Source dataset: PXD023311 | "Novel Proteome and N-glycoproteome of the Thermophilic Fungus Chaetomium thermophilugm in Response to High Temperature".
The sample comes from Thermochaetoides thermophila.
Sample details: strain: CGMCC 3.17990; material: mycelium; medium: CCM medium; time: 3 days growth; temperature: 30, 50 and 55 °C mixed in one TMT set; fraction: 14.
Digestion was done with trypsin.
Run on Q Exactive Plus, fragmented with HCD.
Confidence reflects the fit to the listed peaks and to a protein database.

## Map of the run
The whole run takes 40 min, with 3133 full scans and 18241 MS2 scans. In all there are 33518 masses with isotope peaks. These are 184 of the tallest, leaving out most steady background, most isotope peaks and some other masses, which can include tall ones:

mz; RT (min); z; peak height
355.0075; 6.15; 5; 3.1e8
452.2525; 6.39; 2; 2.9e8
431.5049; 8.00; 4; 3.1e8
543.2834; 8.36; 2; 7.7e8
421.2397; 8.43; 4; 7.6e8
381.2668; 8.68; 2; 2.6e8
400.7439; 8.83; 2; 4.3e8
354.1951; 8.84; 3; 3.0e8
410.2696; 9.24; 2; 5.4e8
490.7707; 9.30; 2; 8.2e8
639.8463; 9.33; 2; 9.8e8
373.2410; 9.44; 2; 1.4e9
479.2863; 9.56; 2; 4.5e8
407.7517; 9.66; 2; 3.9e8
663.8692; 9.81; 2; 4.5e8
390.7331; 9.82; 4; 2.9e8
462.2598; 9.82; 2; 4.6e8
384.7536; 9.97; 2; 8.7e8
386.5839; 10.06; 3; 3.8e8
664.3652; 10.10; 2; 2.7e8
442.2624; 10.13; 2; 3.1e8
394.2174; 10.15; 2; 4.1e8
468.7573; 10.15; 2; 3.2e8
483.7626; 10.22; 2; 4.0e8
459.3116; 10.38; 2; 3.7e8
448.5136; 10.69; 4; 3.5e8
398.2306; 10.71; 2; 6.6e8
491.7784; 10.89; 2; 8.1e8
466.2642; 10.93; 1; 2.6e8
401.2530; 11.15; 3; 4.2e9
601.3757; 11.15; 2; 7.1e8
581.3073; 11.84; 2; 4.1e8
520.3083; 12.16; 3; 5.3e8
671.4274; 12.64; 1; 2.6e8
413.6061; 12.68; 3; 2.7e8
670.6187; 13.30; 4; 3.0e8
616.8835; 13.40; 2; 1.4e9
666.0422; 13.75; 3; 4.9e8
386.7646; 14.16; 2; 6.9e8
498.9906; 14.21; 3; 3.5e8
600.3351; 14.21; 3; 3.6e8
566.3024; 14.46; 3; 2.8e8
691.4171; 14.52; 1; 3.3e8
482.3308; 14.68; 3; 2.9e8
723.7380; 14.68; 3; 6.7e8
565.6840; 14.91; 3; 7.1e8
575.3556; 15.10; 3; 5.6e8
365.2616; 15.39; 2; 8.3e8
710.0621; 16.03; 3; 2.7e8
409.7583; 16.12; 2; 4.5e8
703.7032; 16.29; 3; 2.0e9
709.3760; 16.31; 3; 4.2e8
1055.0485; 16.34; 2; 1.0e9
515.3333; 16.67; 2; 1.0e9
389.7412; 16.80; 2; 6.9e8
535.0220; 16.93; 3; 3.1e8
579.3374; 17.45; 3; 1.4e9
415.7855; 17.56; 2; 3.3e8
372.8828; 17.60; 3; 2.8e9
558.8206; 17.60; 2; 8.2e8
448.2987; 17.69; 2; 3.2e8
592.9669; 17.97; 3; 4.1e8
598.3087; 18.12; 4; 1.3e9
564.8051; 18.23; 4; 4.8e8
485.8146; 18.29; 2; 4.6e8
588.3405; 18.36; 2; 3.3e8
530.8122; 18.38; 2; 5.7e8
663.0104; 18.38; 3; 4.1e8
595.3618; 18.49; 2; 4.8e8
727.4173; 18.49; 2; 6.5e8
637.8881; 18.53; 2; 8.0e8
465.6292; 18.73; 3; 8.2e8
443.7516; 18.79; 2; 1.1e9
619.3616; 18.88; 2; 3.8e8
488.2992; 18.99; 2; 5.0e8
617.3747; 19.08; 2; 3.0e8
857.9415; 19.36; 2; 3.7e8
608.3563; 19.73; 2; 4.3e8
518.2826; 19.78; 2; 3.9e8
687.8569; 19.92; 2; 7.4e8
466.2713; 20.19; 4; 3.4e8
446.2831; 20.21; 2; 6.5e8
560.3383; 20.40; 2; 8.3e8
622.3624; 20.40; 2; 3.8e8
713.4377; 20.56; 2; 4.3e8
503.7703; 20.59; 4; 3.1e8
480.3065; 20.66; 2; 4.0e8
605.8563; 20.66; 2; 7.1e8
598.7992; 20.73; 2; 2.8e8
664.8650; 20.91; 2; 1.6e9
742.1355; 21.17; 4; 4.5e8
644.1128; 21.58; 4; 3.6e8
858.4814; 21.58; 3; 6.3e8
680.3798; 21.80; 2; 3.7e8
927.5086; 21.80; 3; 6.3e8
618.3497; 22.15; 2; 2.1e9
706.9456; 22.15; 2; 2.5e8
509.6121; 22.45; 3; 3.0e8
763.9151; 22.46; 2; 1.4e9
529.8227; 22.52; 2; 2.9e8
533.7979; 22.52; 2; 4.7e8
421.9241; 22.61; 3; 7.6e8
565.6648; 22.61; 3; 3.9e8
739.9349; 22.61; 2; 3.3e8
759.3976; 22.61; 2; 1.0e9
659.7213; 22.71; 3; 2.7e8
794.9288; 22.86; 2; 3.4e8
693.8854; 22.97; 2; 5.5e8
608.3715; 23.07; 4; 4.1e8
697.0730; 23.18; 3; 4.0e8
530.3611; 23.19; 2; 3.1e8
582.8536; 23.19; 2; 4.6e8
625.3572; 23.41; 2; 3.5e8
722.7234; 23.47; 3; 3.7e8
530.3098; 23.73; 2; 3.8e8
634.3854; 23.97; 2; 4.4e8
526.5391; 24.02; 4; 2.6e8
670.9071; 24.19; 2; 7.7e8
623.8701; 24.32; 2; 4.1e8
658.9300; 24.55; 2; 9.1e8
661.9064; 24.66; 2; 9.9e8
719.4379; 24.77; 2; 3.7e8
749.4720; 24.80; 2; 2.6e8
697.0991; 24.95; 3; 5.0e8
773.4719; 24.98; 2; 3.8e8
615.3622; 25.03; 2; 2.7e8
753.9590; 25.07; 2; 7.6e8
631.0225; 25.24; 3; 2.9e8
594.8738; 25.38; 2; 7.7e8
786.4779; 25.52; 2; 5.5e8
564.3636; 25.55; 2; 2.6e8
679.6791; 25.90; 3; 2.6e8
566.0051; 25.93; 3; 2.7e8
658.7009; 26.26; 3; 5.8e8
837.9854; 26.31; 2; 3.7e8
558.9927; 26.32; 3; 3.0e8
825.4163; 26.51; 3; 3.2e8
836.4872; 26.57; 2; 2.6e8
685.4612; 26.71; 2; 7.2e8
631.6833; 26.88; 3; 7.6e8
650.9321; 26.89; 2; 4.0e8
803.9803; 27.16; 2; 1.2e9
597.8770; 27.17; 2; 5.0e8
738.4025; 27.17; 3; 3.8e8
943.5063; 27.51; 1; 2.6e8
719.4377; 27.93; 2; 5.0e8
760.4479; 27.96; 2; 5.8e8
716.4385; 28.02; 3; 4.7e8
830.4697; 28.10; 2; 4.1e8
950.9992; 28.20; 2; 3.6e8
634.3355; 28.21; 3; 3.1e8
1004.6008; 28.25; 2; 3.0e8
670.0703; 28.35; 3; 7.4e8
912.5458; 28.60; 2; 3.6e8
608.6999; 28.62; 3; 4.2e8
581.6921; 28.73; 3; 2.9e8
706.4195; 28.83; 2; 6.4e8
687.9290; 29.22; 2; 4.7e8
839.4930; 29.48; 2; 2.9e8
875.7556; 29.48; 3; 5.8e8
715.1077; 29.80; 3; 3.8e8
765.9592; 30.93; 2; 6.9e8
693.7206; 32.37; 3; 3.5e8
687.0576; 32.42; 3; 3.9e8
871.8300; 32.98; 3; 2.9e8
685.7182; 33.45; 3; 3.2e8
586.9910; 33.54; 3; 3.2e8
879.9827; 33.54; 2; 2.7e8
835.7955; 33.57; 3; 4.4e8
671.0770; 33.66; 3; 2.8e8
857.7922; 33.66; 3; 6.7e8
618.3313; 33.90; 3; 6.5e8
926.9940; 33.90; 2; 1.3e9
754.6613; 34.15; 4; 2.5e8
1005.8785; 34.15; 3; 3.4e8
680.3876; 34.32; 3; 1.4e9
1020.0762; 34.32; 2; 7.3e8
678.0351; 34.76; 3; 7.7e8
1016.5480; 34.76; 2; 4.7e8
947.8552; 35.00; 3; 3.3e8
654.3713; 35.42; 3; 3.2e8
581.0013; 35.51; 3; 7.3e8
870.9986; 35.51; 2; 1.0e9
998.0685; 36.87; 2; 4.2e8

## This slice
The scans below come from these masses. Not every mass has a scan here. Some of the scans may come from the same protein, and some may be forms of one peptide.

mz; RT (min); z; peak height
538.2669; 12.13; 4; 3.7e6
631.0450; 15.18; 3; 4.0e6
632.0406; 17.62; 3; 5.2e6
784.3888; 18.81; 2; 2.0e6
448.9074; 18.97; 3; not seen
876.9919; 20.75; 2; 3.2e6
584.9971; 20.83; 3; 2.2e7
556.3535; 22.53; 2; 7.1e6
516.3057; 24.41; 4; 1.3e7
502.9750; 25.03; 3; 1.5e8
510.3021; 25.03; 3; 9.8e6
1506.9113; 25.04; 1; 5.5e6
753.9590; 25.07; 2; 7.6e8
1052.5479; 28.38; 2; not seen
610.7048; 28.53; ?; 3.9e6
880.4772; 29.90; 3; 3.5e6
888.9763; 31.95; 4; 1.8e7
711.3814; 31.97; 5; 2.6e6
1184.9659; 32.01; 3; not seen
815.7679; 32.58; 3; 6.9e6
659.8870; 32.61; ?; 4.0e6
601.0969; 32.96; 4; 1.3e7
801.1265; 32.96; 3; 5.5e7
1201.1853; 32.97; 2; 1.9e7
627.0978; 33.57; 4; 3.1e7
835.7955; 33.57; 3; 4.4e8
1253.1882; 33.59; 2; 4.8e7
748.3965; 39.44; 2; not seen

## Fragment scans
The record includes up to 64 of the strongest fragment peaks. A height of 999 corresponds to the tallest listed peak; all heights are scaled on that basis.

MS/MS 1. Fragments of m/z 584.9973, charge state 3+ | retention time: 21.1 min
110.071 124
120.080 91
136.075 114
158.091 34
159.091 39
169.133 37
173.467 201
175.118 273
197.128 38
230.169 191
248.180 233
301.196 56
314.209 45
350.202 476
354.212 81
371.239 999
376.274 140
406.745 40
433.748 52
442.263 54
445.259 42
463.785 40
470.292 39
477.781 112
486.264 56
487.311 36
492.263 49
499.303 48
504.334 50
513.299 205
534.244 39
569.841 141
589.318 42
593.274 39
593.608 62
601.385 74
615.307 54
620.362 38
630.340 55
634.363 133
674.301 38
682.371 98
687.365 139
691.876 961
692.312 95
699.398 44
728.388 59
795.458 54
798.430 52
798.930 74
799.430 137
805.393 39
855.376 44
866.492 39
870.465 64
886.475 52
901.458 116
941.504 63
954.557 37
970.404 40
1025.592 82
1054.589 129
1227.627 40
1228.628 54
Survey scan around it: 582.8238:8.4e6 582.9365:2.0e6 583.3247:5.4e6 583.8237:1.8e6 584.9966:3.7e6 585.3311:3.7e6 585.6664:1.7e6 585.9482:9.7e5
Sequences that fit: {"[TMT6plex]-TRPDLAAALEDPVR": "99%"}
Protein: DNA damage-inducible protein 1 (CTHT_0029630, G0S8E8, Chaetomium thermophilum)
Marked peaks: 158.091 = y1-NH3 | 169.133 = internal PV-CO | 175.118 = y1 | 197.128 = internal PV | 230.169 = tag ion | 350.202 = b4(2+) | 354.212 = y3-NH3 | 371.239 = y3 | 406.745 = b5(2+) | 433.748 = b6-NH3(2+) | 442.263 = b6(2+) | 470.292 = b2-NH3 | 477.781 = b7(2+) | 486.264 = y4 | 513.299 = b8(2+) | 569.841 = b9(2+) | 615.307 = y5 | 634.363 = b10(2+) | 682.371 = b4-NH3 | 691.876 = b11(2+) | 699.398 = b4 | 728.388 = y6 | 795.458 = b5-NH3 | 799.430 = y7 | 866.492 = b6-NH3 | 870.465 = y8 | 941.504 = y9 | 954.557 = b7 | 1025.592 = b8 | 1054.589 = y10

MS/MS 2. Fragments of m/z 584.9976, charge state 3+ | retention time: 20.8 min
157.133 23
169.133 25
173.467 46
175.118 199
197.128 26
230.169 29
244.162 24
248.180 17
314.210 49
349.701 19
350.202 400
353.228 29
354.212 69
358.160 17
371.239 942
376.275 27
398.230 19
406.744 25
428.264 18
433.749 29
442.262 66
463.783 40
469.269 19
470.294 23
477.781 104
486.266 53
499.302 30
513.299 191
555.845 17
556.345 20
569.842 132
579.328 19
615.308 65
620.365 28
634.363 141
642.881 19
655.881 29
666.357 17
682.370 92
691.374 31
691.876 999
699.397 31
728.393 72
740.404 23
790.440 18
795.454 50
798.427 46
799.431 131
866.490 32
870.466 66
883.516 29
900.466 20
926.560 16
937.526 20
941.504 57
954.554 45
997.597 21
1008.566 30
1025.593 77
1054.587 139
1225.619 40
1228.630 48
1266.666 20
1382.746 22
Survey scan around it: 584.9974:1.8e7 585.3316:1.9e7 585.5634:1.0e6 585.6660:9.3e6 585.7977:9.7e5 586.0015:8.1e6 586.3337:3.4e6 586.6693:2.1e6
The same precursor as scan 1 and at about the same time. Recurring here: that scan's y3, y4, y5, y6, y7, y8, y9 and y10.
Sequences that fit: {"[TMT6plex]-TRPDLAAALEDPVR": "99%"}
Protein: DNA damage-inducible protein 1 (CTHT_0029630, G0S8E8, Chaetomium thermophilum)
Marked peaks: 169.133 = internal PV-CO | 175.118 = y1 | 197.128 = internal PV | 230.169 = tag ion | 244.162 = b2(2+) | 350.202 = b4(2+) | 353.228 = y3-H2O | 354.212 = y3-NH3 | 358.160 = internal LED | 371.239 = y3 | 398.230 = b5-NH3(2+) | 406.744 = b5(2+) | 433.749 = b6-NH3(2+) | 442.262 = b6(2+) | 469.269 = b7-NH3(2+) | 470.294 = b2-NH3 | 477.781 = b7(2+) | 486.266 = y4 | 513.299 = b8(2+) | 569.842 = b9(2+) | 615.308 = y5 | 634.363 = b10(2+) | 682.370 = b4-NH3 | 691.876 = b11(2+) | 699.397 = b4 | 728.393 = y6 | 740.404 = b12(2+) | 795.454 = b5-NH3 | 799.431 = y7 | 866.490 = b6-NH3 | 870.466 = y8 | 883.516 = b6 | 926.560 = a7 | 937.526 = b7-NH3 | 941.504 = y9 | 954.554 = b7 | 997.597 = a8 | 1008.566 = b8-NH3 | 1025.593 = b8 | 1054.587 = y10 | 1266.666 = y12 | 1382.746 = b11

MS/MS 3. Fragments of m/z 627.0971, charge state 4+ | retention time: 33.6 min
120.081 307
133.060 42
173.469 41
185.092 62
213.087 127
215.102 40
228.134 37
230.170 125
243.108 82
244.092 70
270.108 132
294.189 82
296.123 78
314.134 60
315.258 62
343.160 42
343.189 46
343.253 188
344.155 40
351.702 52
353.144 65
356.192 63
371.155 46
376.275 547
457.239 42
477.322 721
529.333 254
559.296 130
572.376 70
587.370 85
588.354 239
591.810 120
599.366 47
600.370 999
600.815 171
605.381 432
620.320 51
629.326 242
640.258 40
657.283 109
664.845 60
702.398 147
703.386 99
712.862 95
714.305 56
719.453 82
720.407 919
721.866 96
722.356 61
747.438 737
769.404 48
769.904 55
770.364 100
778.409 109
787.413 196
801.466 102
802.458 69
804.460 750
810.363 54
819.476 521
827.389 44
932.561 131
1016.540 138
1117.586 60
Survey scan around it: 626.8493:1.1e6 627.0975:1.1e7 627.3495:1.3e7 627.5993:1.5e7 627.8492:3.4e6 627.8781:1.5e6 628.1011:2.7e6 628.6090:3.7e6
Sequences that fit: {"[TMT6plex]-IWAFGPDTTGANLLVDQTK[TMT6plex]": "99%"}
Protein: Elongation factor 2 (CTHT_0033570, G0S5T7, Chaetomium thermophilum)
Marked peaks: 120.081 = F immonium | 185.092 = internal PD-CO | 213.087 = internal PD | 215.102 = internal VD | 228.134 = internal NL | 230.170 = tag ion | 243.108 = internal GAN | 244.092 = internal DQ | 270.108 = internal GPD | 294.189 = y3-H2O(2+) | 296.123 = internal PDT-H2O | 314.134 = internal PDT | 315.258 = a1 | 343.160 = internal VDQ | 343.253 = b1 | 344.155 = internal TGAN | 351.702 = y4-H2O(2+) | 356.192 = internal GANL | 371.155 = internal GPDT | 376.275 = y1 | 477.322 = y2 | 529.333 = b2 | 572.376 = a3 | 587.370 = y3-H2O | 588.354 = y3-NH3 | 600.370 = b3 | 605.381 = y3 | 702.398 = y4-H2O | 703.386 = y4-NH3 | 720.407 = y4 | 747.438 = b4 | 801.466 = y5-H2O | 804.460 = b5 | 819.476 = y5 | 932.561 = y6 | 1016.540 = b7 | 1117.586 = b8

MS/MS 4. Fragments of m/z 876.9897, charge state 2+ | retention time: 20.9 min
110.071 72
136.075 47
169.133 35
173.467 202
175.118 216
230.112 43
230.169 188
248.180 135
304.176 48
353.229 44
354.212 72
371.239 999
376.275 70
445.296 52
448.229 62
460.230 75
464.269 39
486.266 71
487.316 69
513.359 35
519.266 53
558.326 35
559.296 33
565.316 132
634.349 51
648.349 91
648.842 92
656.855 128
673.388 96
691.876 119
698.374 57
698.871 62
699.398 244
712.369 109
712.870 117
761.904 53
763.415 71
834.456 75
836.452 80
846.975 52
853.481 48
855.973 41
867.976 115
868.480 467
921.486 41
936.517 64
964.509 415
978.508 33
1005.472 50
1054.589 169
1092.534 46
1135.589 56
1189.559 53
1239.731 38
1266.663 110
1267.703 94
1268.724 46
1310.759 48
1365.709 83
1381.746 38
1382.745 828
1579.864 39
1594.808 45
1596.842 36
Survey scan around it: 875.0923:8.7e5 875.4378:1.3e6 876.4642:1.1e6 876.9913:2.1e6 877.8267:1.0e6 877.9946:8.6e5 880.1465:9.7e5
Same neutral mass as scan 1, in a different charge state and at about the same time. The peaks in common include that scan's b4, b11(2+), y1, y3, y4 and y10.
Sequences that fit: {"[TMT6plex]-TRPDLAAALEDPVR": "90%"}
Protein: DNA damage-inducible protein 1 (CTHT_0029630, G0S8E8, Chaetomium thermophilum)
Marked peaks: 175.118 = y1 | 230.169 = tag ion | 353.229 = y3-H2O | 354.212 = y3-NH3 | 371.239 = y3 | 486.266 = y4 | 487.316 = b2 | 691.876 = b11(2+) | 699.398 = b4 | 868.480 = p-NH3(2+) | 1054.589 = y10 | 1266.663 = y12 | 1365.709 = b11-NH3 | 1382.745 = b11

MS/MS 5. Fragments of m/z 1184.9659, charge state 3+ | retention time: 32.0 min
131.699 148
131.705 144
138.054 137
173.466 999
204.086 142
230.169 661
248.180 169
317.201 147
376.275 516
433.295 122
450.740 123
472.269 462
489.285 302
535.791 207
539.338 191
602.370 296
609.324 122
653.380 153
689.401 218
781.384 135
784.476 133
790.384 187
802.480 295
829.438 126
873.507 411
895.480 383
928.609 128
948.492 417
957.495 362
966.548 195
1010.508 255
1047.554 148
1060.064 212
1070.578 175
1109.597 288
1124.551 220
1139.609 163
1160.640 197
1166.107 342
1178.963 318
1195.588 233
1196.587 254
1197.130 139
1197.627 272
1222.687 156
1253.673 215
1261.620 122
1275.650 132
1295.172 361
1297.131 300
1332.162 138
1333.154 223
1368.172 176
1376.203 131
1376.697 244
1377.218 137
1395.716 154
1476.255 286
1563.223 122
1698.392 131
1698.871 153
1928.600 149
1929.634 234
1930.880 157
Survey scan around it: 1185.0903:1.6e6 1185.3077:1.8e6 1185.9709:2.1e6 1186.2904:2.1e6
Sequences that fit: {"[TMT6plex]-STAISLYGSLPDEEDLK[TMT6plex]DIVGQESNGK[TMT6plex]": "99%"}
Protein: Elongation factor 2 (CTHT_0033570, G0S5T7, Chaetomium thermophilum)
Marked peaks: 230.169 = tag ion | 317.201 = b1 | 376.275 = y1 | 433.295 = y2 | 489.285 = b3 | 602.370 = b4 | 689.401 = b5 | 784.476 = b6-H2O | 802.480 = b6 | 873.507 = y12(2+) | 948.492 = y7 | 1047.554 = y8 | 1060.064 = y15(2+) | 1109.597 = b9 | 1139.609 = b17(2+) | 1160.640 = y9 | 1166.107 = y17(2+) | 1178.963 = p-H2O(3+) | 1197.130 = b18(2+) | 1197.627 = b18(2+) M+1 | 1222.687 = b10 | 1253.673 = b19(2+) | 1376.203 = y21(2+) | 1376.697 = y21(2+) M+1 | 1476.255 = y23(2+)

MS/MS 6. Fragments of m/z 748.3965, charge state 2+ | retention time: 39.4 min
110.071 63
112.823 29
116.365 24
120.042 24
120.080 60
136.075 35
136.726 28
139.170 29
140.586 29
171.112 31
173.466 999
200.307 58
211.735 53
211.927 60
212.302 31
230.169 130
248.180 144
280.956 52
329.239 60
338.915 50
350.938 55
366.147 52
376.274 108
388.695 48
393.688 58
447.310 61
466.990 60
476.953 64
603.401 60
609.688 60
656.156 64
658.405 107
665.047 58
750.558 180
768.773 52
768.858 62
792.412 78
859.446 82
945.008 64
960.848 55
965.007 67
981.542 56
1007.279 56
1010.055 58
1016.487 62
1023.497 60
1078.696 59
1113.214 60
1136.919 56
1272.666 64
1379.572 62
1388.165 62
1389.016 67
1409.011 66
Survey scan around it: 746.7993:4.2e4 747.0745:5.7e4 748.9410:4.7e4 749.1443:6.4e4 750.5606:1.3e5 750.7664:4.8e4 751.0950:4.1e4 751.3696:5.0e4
Sequences that fit: unassigned

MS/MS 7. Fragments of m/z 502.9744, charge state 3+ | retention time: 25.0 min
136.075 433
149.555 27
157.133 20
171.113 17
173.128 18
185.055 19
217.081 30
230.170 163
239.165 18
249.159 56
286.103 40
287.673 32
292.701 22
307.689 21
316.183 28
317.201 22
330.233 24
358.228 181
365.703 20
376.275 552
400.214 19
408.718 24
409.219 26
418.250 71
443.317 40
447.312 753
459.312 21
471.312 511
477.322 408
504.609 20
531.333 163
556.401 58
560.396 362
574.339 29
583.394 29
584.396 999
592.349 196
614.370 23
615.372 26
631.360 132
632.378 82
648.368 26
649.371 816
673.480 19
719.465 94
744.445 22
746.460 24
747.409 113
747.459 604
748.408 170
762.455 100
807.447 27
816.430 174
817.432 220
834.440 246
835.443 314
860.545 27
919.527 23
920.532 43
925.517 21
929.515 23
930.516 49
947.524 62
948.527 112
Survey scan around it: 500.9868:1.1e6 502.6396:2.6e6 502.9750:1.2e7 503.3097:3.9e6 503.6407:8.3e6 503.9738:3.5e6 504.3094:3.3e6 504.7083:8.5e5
Sequences that fit: {"[TMT6plex]-STLTDSLLAK[TMT6plex]": "99%"}
Protein: Elongation factor 2 (CTHT_0033570, G0S5T7, Chaetomium thermophilum)
Marked peaks: 230.170 = tag ion | 316.183 = internal TLT | 317.201 = b1 | 376.275 = y1 | 418.250 = b2 | 447.312 = y2 | 531.333 = b3 | 560.396 = y3 | 614.370 = b4-H2O | 632.378 = b4 | 673.480 = y4 | 747.409 = b5 | 816.430 = b6-H2O | 834.440 = b6 | 919.527 = a7 | 929.515 = b7-H2O | 947.524 = b7

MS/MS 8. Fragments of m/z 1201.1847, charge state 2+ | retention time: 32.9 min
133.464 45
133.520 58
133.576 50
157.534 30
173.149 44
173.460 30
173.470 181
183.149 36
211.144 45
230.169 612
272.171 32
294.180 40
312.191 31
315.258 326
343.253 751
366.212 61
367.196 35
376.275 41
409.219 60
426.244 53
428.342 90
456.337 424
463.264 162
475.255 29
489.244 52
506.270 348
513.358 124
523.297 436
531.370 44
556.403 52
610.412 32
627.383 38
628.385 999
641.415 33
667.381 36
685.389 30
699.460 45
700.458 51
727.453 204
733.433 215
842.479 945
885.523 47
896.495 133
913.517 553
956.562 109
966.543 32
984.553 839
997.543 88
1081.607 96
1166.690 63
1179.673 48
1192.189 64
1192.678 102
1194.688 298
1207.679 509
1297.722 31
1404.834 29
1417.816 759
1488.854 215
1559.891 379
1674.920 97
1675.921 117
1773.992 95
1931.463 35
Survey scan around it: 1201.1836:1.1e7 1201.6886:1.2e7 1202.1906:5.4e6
Sequences that fit: {"[TMT6plex]-LIGDVDAAPIPLTYPIPPGPR": "99%"}
Protein: NADH-ubiquinone oxidoreductase 9.5 kDa subunit (CTHT_0008140, G0RZZ2, Chaetomium thermophilum)
Marked peaks: 183.149 = internal PI-CO | 211.144 = internal PI | 230.169 = tag ion | 272.171 = y2 | 294.180 = internal PLT-H2O | 312.191 = internal PLT | 315.258 = a1 | 343.253 = b1 | 409.219 = y4-NH3 | 426.244 = y4 | 428.342 = a2 | 456.337 = b2 | 475.255 = internal PLTY | 506.270 = y5-NH3 | 513.358 = b3 | 523.297 = y5 | 628.385 = b4 | 685.389 = internal PIPLTY | 699.460 = a5 | 727.453 = b5 | 733.433 = y7 | 842.479 = b6 | 885.523 = a7 | 896.495 = y8 | 913.517 = b7 | 956.562 = a8 | 966.543 = b8-H2O | 984.553 = b8 | 997.543 = y9 | 1081.607 = b9 | 1166.690 = a10 | 1192.189 = p-H2O(2+) | 1192.678 = p-NH3(2+) | 1194.688 = b10 | 1207.679 = y11 | 1404.834 = b12 | 1417.816 = y13 | 1488.854 = y14 | 1559.891 = y15 | 1674.920 = y16 | 1675.921 = y16 M+1 | 1773.992 = y17

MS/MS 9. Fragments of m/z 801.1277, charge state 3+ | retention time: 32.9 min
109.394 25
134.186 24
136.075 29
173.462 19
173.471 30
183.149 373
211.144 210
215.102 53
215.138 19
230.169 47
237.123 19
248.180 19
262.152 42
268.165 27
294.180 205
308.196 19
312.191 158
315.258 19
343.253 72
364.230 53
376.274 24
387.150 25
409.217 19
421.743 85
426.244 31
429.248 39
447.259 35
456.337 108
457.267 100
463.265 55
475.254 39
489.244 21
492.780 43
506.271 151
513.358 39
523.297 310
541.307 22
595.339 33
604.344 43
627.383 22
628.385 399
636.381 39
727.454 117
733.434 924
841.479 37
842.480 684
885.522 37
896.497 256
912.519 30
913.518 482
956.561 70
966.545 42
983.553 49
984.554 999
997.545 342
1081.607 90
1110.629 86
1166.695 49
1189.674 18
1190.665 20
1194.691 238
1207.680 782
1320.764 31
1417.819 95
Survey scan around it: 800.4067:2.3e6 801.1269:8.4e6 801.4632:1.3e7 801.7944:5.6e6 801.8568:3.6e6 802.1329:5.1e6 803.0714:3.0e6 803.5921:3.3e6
Same neutral mass as scan 8, at another charge and at about the same time. Shared peaks include scan 8's b10, y4, y5, y7, y8, y9, y11 and y13.
Sequences that fit: {"[TMT6plex]-LIGDVDAAPIPLTYPIPPGPR": "99%"}
Protein: NADH-ubiquinone oxidoreductase 9.5 kDa subunit (CTHT_0008140, G0RZZ2, Chaetomium thermophilum)
Marked peaks: 136.075 = Y immonium | 183.149 = internal PI-CO | 211.144 = internal PI | 215.102 = internal DV | 215.138 = internal LT | 230.169 = tag ion | 262.152 = y5(2+) | 294.180 = internal PLT-H2O | 308.196 = internal PIP | 312.191 = internal PLT | 315.258 = a1 | 343.253 = b1 | 387.150 = internal GDVD | 409.217 = y4-NH3 | 426.244 = y4 | 456.337 = b2 | 475.254 = internal PLTY | 506.271 = y5-NH3 | 513.358 = b3 | 523.297 = y5 | 595.339 = y11-H2O(2+) | 604.344 = y11(2+) | 628.385 = b4 | 636.381 = y6 | 727.454 = b5 | 733.434 = y7 | 842.480 = b6 | 885.522 = a7 | 896.497 = y8 | 913.518 = b7 | 956.561 = a8 | 966.545 = b8-H2O | 984.554 = b8 | 997.545 = y9 | 1081.607 = b9 | 1110.629 = y10 | 1166.695 = a10 | 1189.674 = y11-H2O | 1194.691 = b10 | 1207.680 = y11 | 1320.764 = y12 | 1417.819 = y13

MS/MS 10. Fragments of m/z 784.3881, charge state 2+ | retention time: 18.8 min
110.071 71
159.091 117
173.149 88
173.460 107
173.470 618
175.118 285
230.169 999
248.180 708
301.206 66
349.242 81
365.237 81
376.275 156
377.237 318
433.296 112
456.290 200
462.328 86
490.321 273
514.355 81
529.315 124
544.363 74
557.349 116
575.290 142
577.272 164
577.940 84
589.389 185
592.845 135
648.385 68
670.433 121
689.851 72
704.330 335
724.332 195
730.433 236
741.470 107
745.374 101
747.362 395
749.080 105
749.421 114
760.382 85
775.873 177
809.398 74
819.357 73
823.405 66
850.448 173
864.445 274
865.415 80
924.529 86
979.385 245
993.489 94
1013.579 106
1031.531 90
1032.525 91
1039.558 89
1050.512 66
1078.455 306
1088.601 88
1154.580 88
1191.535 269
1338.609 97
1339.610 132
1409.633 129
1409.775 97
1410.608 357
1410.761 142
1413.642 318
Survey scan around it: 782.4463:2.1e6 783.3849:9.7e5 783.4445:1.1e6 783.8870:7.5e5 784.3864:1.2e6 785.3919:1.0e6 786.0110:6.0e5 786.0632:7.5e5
Sequences that fit: {"[TMT6plex]-FIVC[Carbamidomethyl]DQ[Deamidated]GGSQAR": "99%"}
Protein: Protein transport protein SEC23 (CTHT_0066370, G0SGH7, Chaetomium thermophilum)
Marked peaks: 175.118 = y1 | 230.169 = tag ion | 349.242 = a1 | 377.237 = b1 | 462.328 = a2 | 490.321 = b2 | 575.290 = y6 | 589.389 = b3 | 704.330 = y7 | 749.421 = b4 | 775.873 = p-NH3(2+) | 819.357 = y8 | 864.445 = b5 | 979.385 = y9 | 993.489 = b6 | 1050.512 = b7 | 1078.455 = y10 | 1191.535 = y11

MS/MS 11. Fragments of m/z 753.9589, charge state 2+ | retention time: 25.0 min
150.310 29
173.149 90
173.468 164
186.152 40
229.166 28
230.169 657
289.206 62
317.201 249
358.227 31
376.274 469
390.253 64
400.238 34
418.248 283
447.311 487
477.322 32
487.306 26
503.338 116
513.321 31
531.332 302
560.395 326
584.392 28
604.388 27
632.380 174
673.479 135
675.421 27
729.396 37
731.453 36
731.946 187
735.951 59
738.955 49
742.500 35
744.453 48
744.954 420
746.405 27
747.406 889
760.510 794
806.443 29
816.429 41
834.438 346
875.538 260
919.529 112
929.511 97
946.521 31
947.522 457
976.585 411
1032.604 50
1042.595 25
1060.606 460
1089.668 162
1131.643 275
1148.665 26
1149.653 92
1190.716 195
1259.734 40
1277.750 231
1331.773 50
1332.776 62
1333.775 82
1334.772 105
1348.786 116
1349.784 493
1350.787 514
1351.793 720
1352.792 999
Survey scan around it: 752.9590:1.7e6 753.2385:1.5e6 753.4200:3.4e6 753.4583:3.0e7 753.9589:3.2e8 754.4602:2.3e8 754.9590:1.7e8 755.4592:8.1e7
Same neutral mass as scan 7, in a different charge state and at about the same time. Recurring here: that scan's b4, b5, b6, b7, y1, y2, y3 and y4.
Sequences that fit: {"[TMT6plex]-STLTDSLLAK[TMT6plex]": "99%"}
Protein: Elongation factor 2 (CTHT_0033570, G0S5T7, Chaetomium thermophilum)
Marked peaks: 230.169 = tag ion | 289.206 = a1 | 317.201 = b1 | 376.274 = y1 | 390.253 = a2 | 400.238 = b2-H2O | 418.248 = b2 | 447.311 = y2 | 503.338 = a3 | 513.321 = b3-H2O | 531.332 = b3 | 560.395 = y3 | 604.388 = a4 | 632.380 = b4 | 673.479 = y4 | 729.396 = b5-H2O | 742.500 = y5-H2O | 744.954 = p-H2O(2+) | 747.406 = b5 | 760.510 = y5 | 806.443 = a6 | 816.429 = b6-H2O | 834.438 = b6 | 875.538 = y6 | 919.529 = a7 | 929.511 = b7-H2O | 947.522 = b7 | 976.585 = y7 | 1032.604 = a8 | 1042.595 = b8-H2O | 1060.606 = b8 | 1089.668 = y8 | 1131.643 = b9 | 1190.716 = y9

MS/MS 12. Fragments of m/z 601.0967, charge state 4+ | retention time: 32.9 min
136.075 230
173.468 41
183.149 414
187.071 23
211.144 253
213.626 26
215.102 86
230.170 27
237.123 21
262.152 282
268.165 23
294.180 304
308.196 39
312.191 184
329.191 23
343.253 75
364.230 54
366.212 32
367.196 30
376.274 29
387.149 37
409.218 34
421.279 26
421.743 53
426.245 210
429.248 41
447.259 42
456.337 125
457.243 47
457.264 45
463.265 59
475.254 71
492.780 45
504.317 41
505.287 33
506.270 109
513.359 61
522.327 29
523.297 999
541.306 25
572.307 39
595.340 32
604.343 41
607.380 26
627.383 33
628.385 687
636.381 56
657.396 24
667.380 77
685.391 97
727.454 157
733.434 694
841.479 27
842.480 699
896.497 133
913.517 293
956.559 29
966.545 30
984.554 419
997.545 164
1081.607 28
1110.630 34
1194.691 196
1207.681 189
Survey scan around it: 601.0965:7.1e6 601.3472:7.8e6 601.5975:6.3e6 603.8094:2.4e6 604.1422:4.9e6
Same neutral mass as scan 8, in a different charge state and at about the same time. Recurring here: scan 8's b9, b10, y4, y5, y7, y8, y9 and y11.
Sequences that fit: {"[TMT6plex]-LIGDVDAAPIPLTYPIPPGPR": "99%"}
Protein: NADH-ubiquinone oxidoreductase 9.5 kDa subunit (CTHT_0008140, G0RZZ2, Chaetomium thermophilum)
Marked peaks: 136.075 = Y immonium | 183.149 = internal PI-CO | 187.071 = internal DA | 211.144 = internal PI | 213.626 = y4(2+) | 215.102 = internal DV | 230.170 = tag ion | 262.152 = y5(2+) | 294.180 = internal PLT-H2O | 308.196 = internal PIP | 312.191 = internal PLT | 329.191 = y3 | 343.253 = b1 | 387.149 = internal GDVD | 409.218 = y4-NH3 | 421.279 = internal PIPL | 426.245 = y4 | 456.337 = b2 | 475.254 = internal PLTY | 506.270 = y5-NH3 | 513.359 = b3 | 522.327 = internal PIPLT | 523.297 = y5 | 572.307 = internal PLTYP | 595.340 = y11-H2O(2+) | 604.343 = y11(2+) | 628.385 = b4 | 636.381 = y6 | 685.391 = internal PIPLTY | 727.454 = b5 | 733.434 = y7 | 842.480 = b6 | 896.497 = y8 | 913.517 = b7 | 956.559 = a8 | 966.545 = b8-H2O | 984.554 = b8 | 997.545 = y9 | 1081.607 = b9 | 1110.630 = y10 | 1194.691 = b10 | 1207.681 = y11

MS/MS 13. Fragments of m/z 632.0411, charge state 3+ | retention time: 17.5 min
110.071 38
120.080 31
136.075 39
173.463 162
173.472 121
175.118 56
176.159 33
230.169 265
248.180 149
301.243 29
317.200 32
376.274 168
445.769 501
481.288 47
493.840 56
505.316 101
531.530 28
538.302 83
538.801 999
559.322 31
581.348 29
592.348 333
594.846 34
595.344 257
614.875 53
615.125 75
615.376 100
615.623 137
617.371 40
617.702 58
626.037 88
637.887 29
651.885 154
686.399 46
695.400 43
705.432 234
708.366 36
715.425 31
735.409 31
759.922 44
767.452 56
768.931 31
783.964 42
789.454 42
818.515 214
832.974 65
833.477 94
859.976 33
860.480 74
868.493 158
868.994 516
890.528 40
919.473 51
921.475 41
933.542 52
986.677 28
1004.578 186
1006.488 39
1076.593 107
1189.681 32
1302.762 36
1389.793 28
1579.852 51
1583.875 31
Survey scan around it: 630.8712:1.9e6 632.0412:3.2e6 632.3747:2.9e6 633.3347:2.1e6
Sequences that fit: {"[TMT6plex]-SK[TMT6plex]TDADILSEK[TMT6plex]": "99%"}
Protein: uridine/cytidine kinase (CTHT_0039360, G0S493, Chaetomium thermophilum)
Marked peaks: 230.169 = tag ion | 317.200 = b1 | 376.274 = y1 | 445.769 = b4(2+) | 481.288 = b5(2+) | 505.316 = y2 | 538.801 = b6(2+) | 592.348 = y3 | 595.344 = b7(2+) | 626.037 = p-H2O(3+) | 651.885 = b8(2+) | 686.399 = b9-H2O(2+) | 695.400 = b9(2+) | 705.432 = y4 | 759.922 = b10(2+) | 789.454 = y10(2+) | 818.515 = y5 | 890.528 = b4 | 933.542 = y6 | 1004.578 = y7 | 1076.593 = b6 | 1189.681 = b7 | 1302.762 = b8 | 1389.793 = b9

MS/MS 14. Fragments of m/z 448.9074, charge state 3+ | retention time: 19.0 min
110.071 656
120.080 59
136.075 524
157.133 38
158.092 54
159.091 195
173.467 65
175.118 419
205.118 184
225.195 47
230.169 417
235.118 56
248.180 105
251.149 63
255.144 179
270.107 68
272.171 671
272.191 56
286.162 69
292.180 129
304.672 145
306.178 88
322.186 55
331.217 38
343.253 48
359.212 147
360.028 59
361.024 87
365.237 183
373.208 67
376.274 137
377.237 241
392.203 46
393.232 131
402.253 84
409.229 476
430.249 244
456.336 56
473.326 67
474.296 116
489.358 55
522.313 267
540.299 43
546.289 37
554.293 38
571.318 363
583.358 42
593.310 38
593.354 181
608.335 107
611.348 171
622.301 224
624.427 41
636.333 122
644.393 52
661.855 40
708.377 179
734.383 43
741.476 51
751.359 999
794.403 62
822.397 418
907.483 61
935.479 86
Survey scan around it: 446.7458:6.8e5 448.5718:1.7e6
Sequences that fit: {"[TMT6plex]-YGWDALHPR via the M+1 peak": "99%"}
Protein: Hpc2-related domain-containing protein (CTHT_0017310, G0S2I1, Chaetomium thermophilum)
Marked peaks: 110.071 = H immonium | 136.075 = Y immonium | 158.092 = y1-NH3 | 159.091 = W immonium | 175.118 = y1 | 205.118 = y3(2+) | 230.169 = tag ion | 235.118 = internal HP | 251.149 = internal LH | 255.144 = y2-NH3 | 272.171 = y2 | 322.186 = internal ALH | 365.237 = a1 | 392.203 = y3-NH3 | 393.232 = b1 | 409.229 = y3 | 522.313 = y4 | 593.354 = y5 | 608.335 = a3 | 636.333 = b3 | 708.377 = y6 | 751.359 = b4 | 794.403 = a5 | 822.397 = b5 | 907.483 = a6 | 935.479 = b6

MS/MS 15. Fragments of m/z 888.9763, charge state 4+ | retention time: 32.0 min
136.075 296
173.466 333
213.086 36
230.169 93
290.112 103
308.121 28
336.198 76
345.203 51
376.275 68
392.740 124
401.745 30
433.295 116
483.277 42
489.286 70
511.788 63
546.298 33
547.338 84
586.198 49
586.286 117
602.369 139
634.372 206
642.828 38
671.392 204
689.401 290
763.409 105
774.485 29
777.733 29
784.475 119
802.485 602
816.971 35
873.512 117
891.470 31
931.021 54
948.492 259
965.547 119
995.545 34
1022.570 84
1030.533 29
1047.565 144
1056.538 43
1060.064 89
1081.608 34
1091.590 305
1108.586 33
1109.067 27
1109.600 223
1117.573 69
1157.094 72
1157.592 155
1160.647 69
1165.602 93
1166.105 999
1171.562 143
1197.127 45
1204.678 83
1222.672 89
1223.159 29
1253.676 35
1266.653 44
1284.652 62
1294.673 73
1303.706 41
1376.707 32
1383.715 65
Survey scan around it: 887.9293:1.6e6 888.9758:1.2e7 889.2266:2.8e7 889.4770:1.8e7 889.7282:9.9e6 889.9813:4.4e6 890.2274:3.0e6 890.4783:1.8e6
Same neutral mass as scan 5, in a different charge state and at about the same time. The peaks in common include that scan's y1, y2, y7, y8, y9, y12(2+), y15(2+) and y17(2+).
Sequences that fit: {"[TMT6plex]-STAISLYGSLPDEEDLK[TMT6plex]DIVGQESNGK[TMT6plex]": "99%"}
Protein: Elongation factor 2 (CTHT_0033570, G0S5T7, Chaetomium thermophilum)
Marked peaks: 136.075 = Y immonium | 213.086 = internal PD | 230.169 = tag ion | 290.112 = internal YGS-H2O | 308.121 = internal YGS | 376.275 = y1 | 433.295 = y2 | 489.286 = b3 | 547.338 = y3 | 586.198 = internal PDEED | 602.369 = b4 | 634.372 = y4 | 671.392 = b5-H2O | 689.401 = b5 | 763.409 = y5 | 774.485 = a6 | 777.733 = y17(3+) | 784.475 = b6-H2O | 802.485 = b6 | 816.971 = y11(2+) | 873.512 = y12(2+) | 891.470 = y6 | 931.021 = y13(2+) | 948.492 = y7 | 965.547 = b7 | 995.545 = y14(2+) | 1022.570 = b8 | 1030.533 = y8-NH3 | 1047.565 = y8 | 1060.064 = y15(2+) | 1081.608 = a9 | 1091.590 = b9-H2O | 1109.067 = y16-NH3(2+) | 1109.600 = b9 | 1117.573 = y16(2+) | 1157.094 = y17-H2O(2+) | 1157.592 = y17-NH3(2+) | 1160.647 = y9 | 1166.105 = y17(2+) | 1197.127 = b18(2+) | 1204.678 = b10-H2O | 1253.676 = b19(2+) | 1294.673 = y20(2+)

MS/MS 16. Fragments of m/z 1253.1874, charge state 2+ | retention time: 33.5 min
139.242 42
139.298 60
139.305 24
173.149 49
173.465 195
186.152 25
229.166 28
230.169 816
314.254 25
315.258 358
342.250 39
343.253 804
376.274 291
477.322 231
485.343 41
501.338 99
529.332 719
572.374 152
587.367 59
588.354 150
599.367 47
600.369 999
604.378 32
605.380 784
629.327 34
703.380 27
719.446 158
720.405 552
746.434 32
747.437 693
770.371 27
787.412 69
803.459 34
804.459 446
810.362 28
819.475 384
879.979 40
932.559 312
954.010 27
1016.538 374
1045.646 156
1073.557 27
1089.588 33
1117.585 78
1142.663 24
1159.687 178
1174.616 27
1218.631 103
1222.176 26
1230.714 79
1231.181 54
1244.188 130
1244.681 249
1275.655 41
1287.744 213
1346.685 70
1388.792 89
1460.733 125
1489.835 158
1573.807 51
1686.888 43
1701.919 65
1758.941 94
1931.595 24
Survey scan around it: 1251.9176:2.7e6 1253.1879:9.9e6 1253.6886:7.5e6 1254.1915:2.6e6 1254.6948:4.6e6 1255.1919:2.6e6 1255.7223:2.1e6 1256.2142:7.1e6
The same neutral mass as scan 3, at another charge and at about the same time. Recurring here: that scan's b7, b8, y1, y2, y3, y4, y5 and y6.
Sequences that fit: {"[TMT6plex]-IWAFGPDTTGANLLVDQTK[TMT6plex]": "99%"}
Protein: Elongation factor 2 (CTHT_0033570, G0S5T7, Chaetomium thermophilum)
Marked peaks: 230.169 = tag ion | 315.258 = a1 | 343.253 = b1 | 376.274 = y1 | 477.322 = y2 | 501.338 = a2 | 529.332 = b2 | 572.374 = a3 | 587.367 = y3-H2O | 588.354 = y3-NH3 | 600.369 = b3 | 605.380 = y3 | 703.380 = y4-NH3 | 719.446 = a4 | 720.405 = y4 | 747.437 = b4 | 804.459 = b5 | 819.475 = y5 | 879.979 = y15(2+) | 932.559 = y6 | 1016.538 = b7 | 1045.646 = y7 | 1073.557 = y18-NH3(2+) | 1089.588 = a8 | 1117.585 = b8 | 1142.663 = y8-NH3 | 1159.687 = y8 | 1218.631 = b9 | 1230.714 = y9 | 1244.188 = p-H2O(2+) | 1244.681 = p-NH3(2+) | 1275.655 = b10 | 1287.744 = y10 | 1346.685 = b11 | 1388.792 = y11 | 1460.733 = b12 | 1489.835 = y12 | 1573.807 = b13 | 1686.888 = b14 | 1701.919 = y14 | 1758.941 = y15

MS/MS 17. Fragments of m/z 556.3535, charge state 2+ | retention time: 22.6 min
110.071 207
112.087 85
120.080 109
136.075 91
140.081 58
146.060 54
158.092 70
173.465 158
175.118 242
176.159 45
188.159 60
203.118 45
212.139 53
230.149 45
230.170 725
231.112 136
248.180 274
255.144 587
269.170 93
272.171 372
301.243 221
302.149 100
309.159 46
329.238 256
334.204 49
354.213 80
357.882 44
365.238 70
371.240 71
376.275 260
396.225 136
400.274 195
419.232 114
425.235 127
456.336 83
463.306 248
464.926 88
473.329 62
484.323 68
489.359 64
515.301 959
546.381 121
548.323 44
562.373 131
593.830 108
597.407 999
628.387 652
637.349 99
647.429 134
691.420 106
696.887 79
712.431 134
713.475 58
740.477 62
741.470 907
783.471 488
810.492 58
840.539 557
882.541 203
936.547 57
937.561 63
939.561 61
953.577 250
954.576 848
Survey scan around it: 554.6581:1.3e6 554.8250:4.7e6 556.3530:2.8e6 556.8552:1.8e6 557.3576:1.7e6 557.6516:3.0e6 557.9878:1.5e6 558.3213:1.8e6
Sequences that fit: {"[TMT6plex]-VADIIVPR": "99%"}
Protein: uridine/cytidine kinase (CTHT_0039360, G0S493, Chaetomium thermophilum)
Marked peaks: 112.087 = R-NH3 immonium | 158.092 = y1-NH3 | 175.118 = y1 | 230.170 = tag ion | 255.144 = y2-NH3 | 272.171 = y2 | 301.243 = a1 | 329.238 = b1 | 354.213 = y3-NH3 | 371.240 = y3 | 400.274 = b2 | 484.323 = y4 | 515.301 = b3 | 597.407 = y5 | 628.387 = b4 | 712.431 = y6 | 713.475 = a5 | 741.470 = b5 | 783.471 = y7 | 840.539 = b6

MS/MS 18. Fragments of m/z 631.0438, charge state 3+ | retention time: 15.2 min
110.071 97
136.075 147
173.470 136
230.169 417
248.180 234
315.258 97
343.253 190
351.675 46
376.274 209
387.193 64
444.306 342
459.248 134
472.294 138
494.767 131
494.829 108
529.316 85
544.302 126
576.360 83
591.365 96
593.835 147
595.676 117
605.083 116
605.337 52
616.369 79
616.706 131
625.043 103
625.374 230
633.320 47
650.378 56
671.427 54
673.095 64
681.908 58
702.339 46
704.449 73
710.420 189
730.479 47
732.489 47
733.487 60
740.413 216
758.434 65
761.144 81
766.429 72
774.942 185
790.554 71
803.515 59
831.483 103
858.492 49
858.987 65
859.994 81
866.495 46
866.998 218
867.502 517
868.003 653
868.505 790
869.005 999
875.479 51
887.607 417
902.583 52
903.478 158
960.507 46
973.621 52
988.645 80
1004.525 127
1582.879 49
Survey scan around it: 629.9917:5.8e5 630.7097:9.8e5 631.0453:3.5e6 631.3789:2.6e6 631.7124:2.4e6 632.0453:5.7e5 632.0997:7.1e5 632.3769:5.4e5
Sequences that fit: {"[TMT6plex]-IQ[Deamidated]GPNYTPGK[TMT6plex]K[TMT6plex]": "99%"}
Protein: Elongation factor 2 (CTHT_0033570, G0S5T7, Chaetomium thermophilum)
Marked peaks: 136.075 = Y immonium | 230.169 = tag ion | 315.258 = a1 | 343.253 = b1 | 376.274 = y1 | 444.306 = y4(2+) | 472.294 = b2 | 494.829 = y5(2+) | 529.316 = b3 | 576.360 = y6(2+) | 625.043 = p-H2O(3+) | 625.374 = p-NH3(3+) | 681.908 = y8(2+) | 710.420 = y9(2+) | 740.413 = b5 | 758.434 = b10(2+) | 766.429 = y10-NH3(2+) | 774.942 = y10(2+) | 790.554 = y3 | 875.479 = a6 | 887.607 = y4 | 903.478 = b6 | 988.645 = y5 | 1004.525 = b7

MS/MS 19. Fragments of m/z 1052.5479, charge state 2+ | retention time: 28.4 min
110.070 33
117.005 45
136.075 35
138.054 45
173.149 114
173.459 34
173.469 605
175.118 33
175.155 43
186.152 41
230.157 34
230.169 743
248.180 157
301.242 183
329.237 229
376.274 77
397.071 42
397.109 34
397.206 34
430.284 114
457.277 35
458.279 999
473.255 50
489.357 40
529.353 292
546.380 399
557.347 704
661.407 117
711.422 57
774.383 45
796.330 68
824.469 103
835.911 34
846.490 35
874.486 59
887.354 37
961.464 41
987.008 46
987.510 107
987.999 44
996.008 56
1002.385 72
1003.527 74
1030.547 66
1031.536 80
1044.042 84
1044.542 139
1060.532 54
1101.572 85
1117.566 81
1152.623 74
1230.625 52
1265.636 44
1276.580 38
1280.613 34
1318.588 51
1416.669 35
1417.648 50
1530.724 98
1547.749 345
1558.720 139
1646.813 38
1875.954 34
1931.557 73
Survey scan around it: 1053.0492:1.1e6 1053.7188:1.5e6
Sequences that fit: {"[TMT6plex]-VEVPGYENYYD[Carbamidomethyl]K[TMT6plex]L": "55%", "something unlisted": "45%"}
Protein: Elongation factor 2 (CTHT_0033570, G0S5T7, Chaetomium thermophilum), if the peptide is right
Marked peaks: 136.075 = Y immonium | 230.169 = tag ion | 301.242 = a1 | 329.237 = b1 | 430.284 = a2 | 458.279 = b2 | 489.357 = y2 | 529.353 = a3 | 557.347 = b3 | 661.407 = y3 | 711.422 = b5 | 774.383 = y10(2+) | 824.469 = y4 | 846.490 = a6 | 874.486 = b6 | 987.008 = b12(2+) | 987.510 = b12(2+) M+1 | 1003.527 = b7 | 1044.042 = p-NH3(2+) | 1044.542 = p-NH3(2+) M+1 | 1101.572 = y6 | 1117.566 = b8 | 1230.625 = y7 | 1530.724 = y10-NH3 | 1547.749 = y10 | 1646.813 = y11

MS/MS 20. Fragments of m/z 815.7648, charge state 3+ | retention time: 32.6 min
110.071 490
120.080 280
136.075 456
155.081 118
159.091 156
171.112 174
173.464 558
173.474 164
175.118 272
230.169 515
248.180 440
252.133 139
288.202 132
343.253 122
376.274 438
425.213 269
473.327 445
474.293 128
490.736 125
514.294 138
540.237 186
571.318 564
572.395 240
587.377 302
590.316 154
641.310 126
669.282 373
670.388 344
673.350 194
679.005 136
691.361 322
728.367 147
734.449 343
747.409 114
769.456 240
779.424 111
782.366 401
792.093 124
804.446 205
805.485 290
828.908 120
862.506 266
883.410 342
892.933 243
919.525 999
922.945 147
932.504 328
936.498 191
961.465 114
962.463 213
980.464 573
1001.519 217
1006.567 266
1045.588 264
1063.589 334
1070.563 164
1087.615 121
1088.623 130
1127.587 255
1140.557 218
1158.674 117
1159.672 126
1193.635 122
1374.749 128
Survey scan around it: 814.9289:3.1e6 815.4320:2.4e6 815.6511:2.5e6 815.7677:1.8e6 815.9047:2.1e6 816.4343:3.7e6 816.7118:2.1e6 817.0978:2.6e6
Sequences that fit: {"[TMT6plex]-IMLFAGGPATEGPGM[Oxidation]VVGPELR via the M+1 peak": "98%"}
Protein: Protein transport protein SEC23 (CTHT_0066370, G0SGH7, Chaetomium thermophilum)
Marked peaks: 120.080 = F immonium | 175.118 = y1 | 230.169 = tag ion | 288.202 = y2 | 343.253 = b1 | 474.293 = b2 | 514.294 = y4 | 571.318 = y5 | 587.377 = b3 | 670.388 = y6 | 734.449 = b4 | 769.456 = y7 | 805.485 = b5 | 862.506 = b6 | 919.525 = b7 | 1006.567 = y10-CH4SO | 1063.589 = y11-CH4SO | 1070.563 = y10 | 1087.615 = b9 | 1088.623 = b9 M+1 | 1127.587 = y11

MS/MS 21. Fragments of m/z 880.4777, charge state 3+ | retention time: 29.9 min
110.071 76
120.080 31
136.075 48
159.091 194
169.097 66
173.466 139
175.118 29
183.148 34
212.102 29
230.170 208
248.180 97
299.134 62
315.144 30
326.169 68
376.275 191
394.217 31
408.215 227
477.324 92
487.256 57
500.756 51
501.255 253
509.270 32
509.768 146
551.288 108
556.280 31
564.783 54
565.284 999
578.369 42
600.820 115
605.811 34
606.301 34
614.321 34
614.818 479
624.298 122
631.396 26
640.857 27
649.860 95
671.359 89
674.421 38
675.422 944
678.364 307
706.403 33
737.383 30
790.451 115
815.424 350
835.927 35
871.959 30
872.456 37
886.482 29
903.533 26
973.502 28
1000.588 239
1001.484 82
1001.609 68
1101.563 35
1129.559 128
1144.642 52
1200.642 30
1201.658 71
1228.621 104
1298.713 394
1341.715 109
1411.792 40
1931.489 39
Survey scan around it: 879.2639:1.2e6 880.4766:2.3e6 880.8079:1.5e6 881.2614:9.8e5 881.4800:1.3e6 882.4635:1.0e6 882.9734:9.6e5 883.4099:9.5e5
Sequences that fit: {"[TMT6plex]-SVFDHWQVLPGGSPLDPTTK[TMT6plex]": "99%"}
Protein: Elongation factor 2 (CTHT_0033570, G0S5T7, Chaetomium thermophilum)
Marked peaks: 110.071 = H immonium | 120.080 = F immonium | 159.091 = W immonium | 212.102 = internal PGG | 230.170 = tag ion | 299.134 = internal PGGS | 315.144 = internal WQ | 326.169 = internal PLD | 376.275 = y1 | 408.215 = b5(2+) | 477.324 = y2 | 501.255 = b6(2+) | 509.270 = internal PGGSPL | 556.280 = b7-H2O(2+) | 565.284 = b7(2+) | 578.369 = y3 | 605.811 = b8-H2O(2+) | 606.301 = b8-NH3(2+) | 614.818 = b8(2+) | 640.857 = y11-H2O(2+) | 649.860 = y11(2+) | 671.359 = b9(2+) | 675.422 = y4 | 678.364 = b4 | 706.403 = y12(2+) | 790.451 = y5 | 815.424 = b5 | 903.533 = y6 | 1000.588 = y7 | 1101.563 = a7 | 1129.559 = b7 | 1144.642 = y9 | 1200.642 = a8 | 1201.658 = y10 | 1228.621 = b8 | 1298.713 = y11 | 1341.715 = b9 | 1411.792 = y12

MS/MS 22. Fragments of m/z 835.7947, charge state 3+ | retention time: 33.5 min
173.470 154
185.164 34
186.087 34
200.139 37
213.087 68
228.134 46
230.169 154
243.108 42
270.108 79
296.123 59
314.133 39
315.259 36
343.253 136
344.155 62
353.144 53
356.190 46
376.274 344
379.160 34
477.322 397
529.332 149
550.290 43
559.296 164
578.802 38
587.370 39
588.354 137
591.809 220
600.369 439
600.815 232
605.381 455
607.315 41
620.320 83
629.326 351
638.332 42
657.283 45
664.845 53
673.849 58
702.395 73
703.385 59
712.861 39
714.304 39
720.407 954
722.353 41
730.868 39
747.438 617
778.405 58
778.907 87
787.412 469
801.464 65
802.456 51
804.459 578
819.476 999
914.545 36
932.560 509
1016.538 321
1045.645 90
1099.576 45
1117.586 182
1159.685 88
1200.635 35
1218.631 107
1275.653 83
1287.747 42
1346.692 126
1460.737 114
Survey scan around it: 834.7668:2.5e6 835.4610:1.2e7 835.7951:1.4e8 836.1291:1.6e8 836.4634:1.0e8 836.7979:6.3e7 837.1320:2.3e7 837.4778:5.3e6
Same neutral mass as scan 16, in a different charge state and at about the same time. Shared peaks include scan 16's y2, y3, y4, y5, y6, y7, y8 and y10.
Sequences that fit: {"[TMT6plex]-IWAFGPDTTGANLLVDQTK[TMT6plex]": "99%"}
Protein: Elongation factor 2 (CTHT_0033570, G0S5T7, Chaetomium thermophilum)
Marked peaks: 186.087 = internal AN | 200.139 = internal NL-CO | 213.087 = internal PD | 228.134 = internal NL | 230.169 = tag ion | 243.108 = internal GAN | 270.108 = internal GPD | 296.123 = internal PDT-H2O | 314.133 = internal PDT | 315.259 = a1 | 343.253 = b1 | 344.155 = internal TGAN | 356.190 = internal GANL | 376.274 = y1 | 477.322 = y2 | 529.332 = b2 | 587.370 = y3-H2O | 588.354 = y3-NH3 | 600.369 = b3 | 605.381 = y3 | 702.395 = y4-H2O | 703.385 = y4-NH3 | 720.407 = y4 | 747.438 = b4 | 801.464 = y5-H2O | 802.456 = y5-NH3 | 804.459 = b5 | 819.476 = y5 | 914.545 = y6-H2O | 932.560 = y6 | 1016.538 = b7 | 1045.645 = y7 | 1099.576 = b8-H2O | 1117.586 = b8 | 1159.685 = y8 | 1218.631 = b9 | 1275.653 = b10 | 1287.747 = y10 | 1346.692 = b11 | 1460.737 = b12

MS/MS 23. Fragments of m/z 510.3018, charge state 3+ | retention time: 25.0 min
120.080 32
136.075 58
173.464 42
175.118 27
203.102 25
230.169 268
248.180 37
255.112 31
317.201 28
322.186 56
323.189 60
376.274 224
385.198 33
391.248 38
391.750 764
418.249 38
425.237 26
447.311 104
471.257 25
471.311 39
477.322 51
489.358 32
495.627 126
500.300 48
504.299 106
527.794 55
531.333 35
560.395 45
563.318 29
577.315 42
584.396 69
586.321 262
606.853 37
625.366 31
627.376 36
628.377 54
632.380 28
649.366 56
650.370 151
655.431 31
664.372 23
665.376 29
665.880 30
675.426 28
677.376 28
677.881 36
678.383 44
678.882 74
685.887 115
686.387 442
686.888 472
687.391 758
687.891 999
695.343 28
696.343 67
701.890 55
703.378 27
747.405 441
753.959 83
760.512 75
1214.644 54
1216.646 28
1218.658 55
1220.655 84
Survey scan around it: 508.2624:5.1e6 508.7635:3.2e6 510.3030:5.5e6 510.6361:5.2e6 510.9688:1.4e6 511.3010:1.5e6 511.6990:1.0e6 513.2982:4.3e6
Sequences that fit: {"[TMT6plex]-STLTDSLLAK[TMT6plex] with a sodium ion in place of a proton (+21.982 Da) (unlocalised)": "40%", "something unlisted": "60%"}
Protein: Elongation factor 2 (CTHT_0033570, G0S5T7, Chaetomium thermophilum), if the peptide is right
Marked peaks: 230.169 = tag ion | 317.201 = b1 | 376.274 = y1 | 418.249 = b2 | 447.311 = y2 | 504.299 = p-H2O(3+) | 531.333 = b3 | 560.395 = y3 | 606.853 = y9(2+) | 632.380 = b4 | 760.512 = y5

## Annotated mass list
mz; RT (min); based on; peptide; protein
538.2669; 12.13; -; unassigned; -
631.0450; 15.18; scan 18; [TMT6plex]-IQ[Deamidated]GPNYTPGK[TMT6plex]K[TMT6plex]; Elongation factor 2 (G0S5T7)
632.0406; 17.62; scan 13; [TMT6plex]-SK[TMT6plex]TDADILSEK[TMT6plex]; uridine/cytidine kinase (G0S493)
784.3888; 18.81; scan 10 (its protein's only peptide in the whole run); [TMT6plex]-FIVC[Carbamidomethyl]DQ[Deamidated]GGSQAR; Protein transport protein SEC23 (G0SGH7) (rests on one peptide)
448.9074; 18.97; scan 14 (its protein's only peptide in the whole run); [TMT6plex]-YGWDALHPR via the M+1 peak; Hpc2-related domain-containing protein (G0S2I1) (rests on one peptide)
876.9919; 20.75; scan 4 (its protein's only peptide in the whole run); [TMT6plex]-TRPDLAAALEDPVR; DNA damage-inducible protein 1 (G0S8E8) (rests on one peptide)
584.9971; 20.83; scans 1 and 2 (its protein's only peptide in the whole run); [TMT6plex]-TRPDLAAALEDPVR; DNA damage-inducible protein 1 (G0S8E8) (rests on one peptide)
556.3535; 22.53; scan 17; [TMT6plex]-VADIIVPR; uridine/cytidine kinase (G0S493)
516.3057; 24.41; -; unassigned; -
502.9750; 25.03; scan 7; [TMT6plex]-STLTDSLLAK[TMT6plex]; Elongation factor 2 (G0S5T7)
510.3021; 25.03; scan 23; [TMT6plex]-STLTDSLLAK[TMT6plex] with a sodium ion in place of a proton (+21.982 Da) (unlocalised) (only a guess); Elongation factor 2 (G0S5T7), if the peptide is right
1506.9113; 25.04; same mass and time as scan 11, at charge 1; [TMT6plex]-STLTDSLLAK[TMT6plex]; Elongation factor 2 (G0S5T7)
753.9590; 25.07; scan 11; [TMT6plex]-STLTDSLLAK[TMT6plex]; Elongation factor 2 (G0S5T7)
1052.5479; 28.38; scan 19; [TMT6plex]-VEVPGYENYYD[Carbamidomethyl]K[TMT6plex]L (uncertain); Elongation factor 2 (G0S5T7), if the peptide is right
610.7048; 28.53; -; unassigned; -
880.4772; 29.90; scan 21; [TMT6plex]-SVFDHWQVLPGGSPLDPTTK[TMT6plex]; Elongation factor 2 (G0S5T7)
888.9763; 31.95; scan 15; [TMT6plex]-STAISLYGSLPDEEDLK[TMT6plex]DIVGQESNGK[TMT6plex]; Elongation factor 2 (G0S5T7)
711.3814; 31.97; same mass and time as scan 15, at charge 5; [TMT6plex]-STAISLYGSLPDEEDLK[TMT6plex]DIVGQESNGK[TMT6plex]; Elongation factor 2 (G0S5T7)
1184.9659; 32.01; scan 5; [TMT6plex]-STAISLYGSLPDEEDLK[TMT6plex]DIVGQESNGK[TMT6plex]; Elongation factor 2 (G0S5T7)
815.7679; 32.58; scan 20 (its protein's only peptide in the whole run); [TMT6plex]-IMLFAGGPATEGPGM[Oxidation]VVGPELR via the M+1 peak; Protein transport protein SEC23 (G0SGH7) (rests on one peptide)
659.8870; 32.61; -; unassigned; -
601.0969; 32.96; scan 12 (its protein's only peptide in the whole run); [TMT6plex]-LIGDVDAAPIPLTYPIPPGPR; NADH-ubiquinone oxidoreductase 9.5 kDa subunit (G0RZZ2) (rests on one peptide)
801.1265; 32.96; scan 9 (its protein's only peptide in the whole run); [TMT6plex]-LIGDVDAAPIPLTYPIPPGPR; NADH-ubiquinone oxidoreductase 9.5 kDa subunit (G0RZZ2) (rests on one peptide)
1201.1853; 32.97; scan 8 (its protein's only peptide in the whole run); [TMT6plex]-LIGDVDAAPIPLTYPIPPGPR; NADH-ubiquinone oxidoreductase 9.5 kDa subunit (G0RZZ2) (rests on one peptide)
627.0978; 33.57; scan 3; [TMT6plex]-IWAFGPDTTGANLLVDQTK[TMT6plex]; Elongation factor 2 (G0S5T7)
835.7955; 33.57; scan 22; [TMT6plex]-IWAFGPDTTGANLLVDQTK[TMT6plex]; Elongation factor 2 (G0S5T7)
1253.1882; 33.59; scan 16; [TMT6plex]-IWAFGPDTTGANLLVDQTK[TMT6plex]; Elongation factor 2 (G0S5T7)
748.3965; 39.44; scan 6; unassigned; -

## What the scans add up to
- Scans 3, 5, 7, 11, 15, 16, 18, 21 and 22: 5 peptides of Elongation factor 2 (CTHT_0033570, G0S5T7, Chaetomium thermophilum). These scans cover residues 33-42, 72-98, 415-425, 635-653 and 798-817 of its 845 residues. Scans 19 and 23 may belong here too.
- Scans 10 and 20: 2 peptides of Protein transport protein SEC23 (CTHT_0066370, G0SGH7, Chaetomium thermophilum). These scans cover residues 289-310 and 709-720 of its 773 residues.
- Scans 13 and 17: 2 peptides of uridine/cytidine kinase (CTHT_0039360, G0S493, Chaetomium thermophilum). These scans cover residues 28-38 and 207-214 of its 460 residues.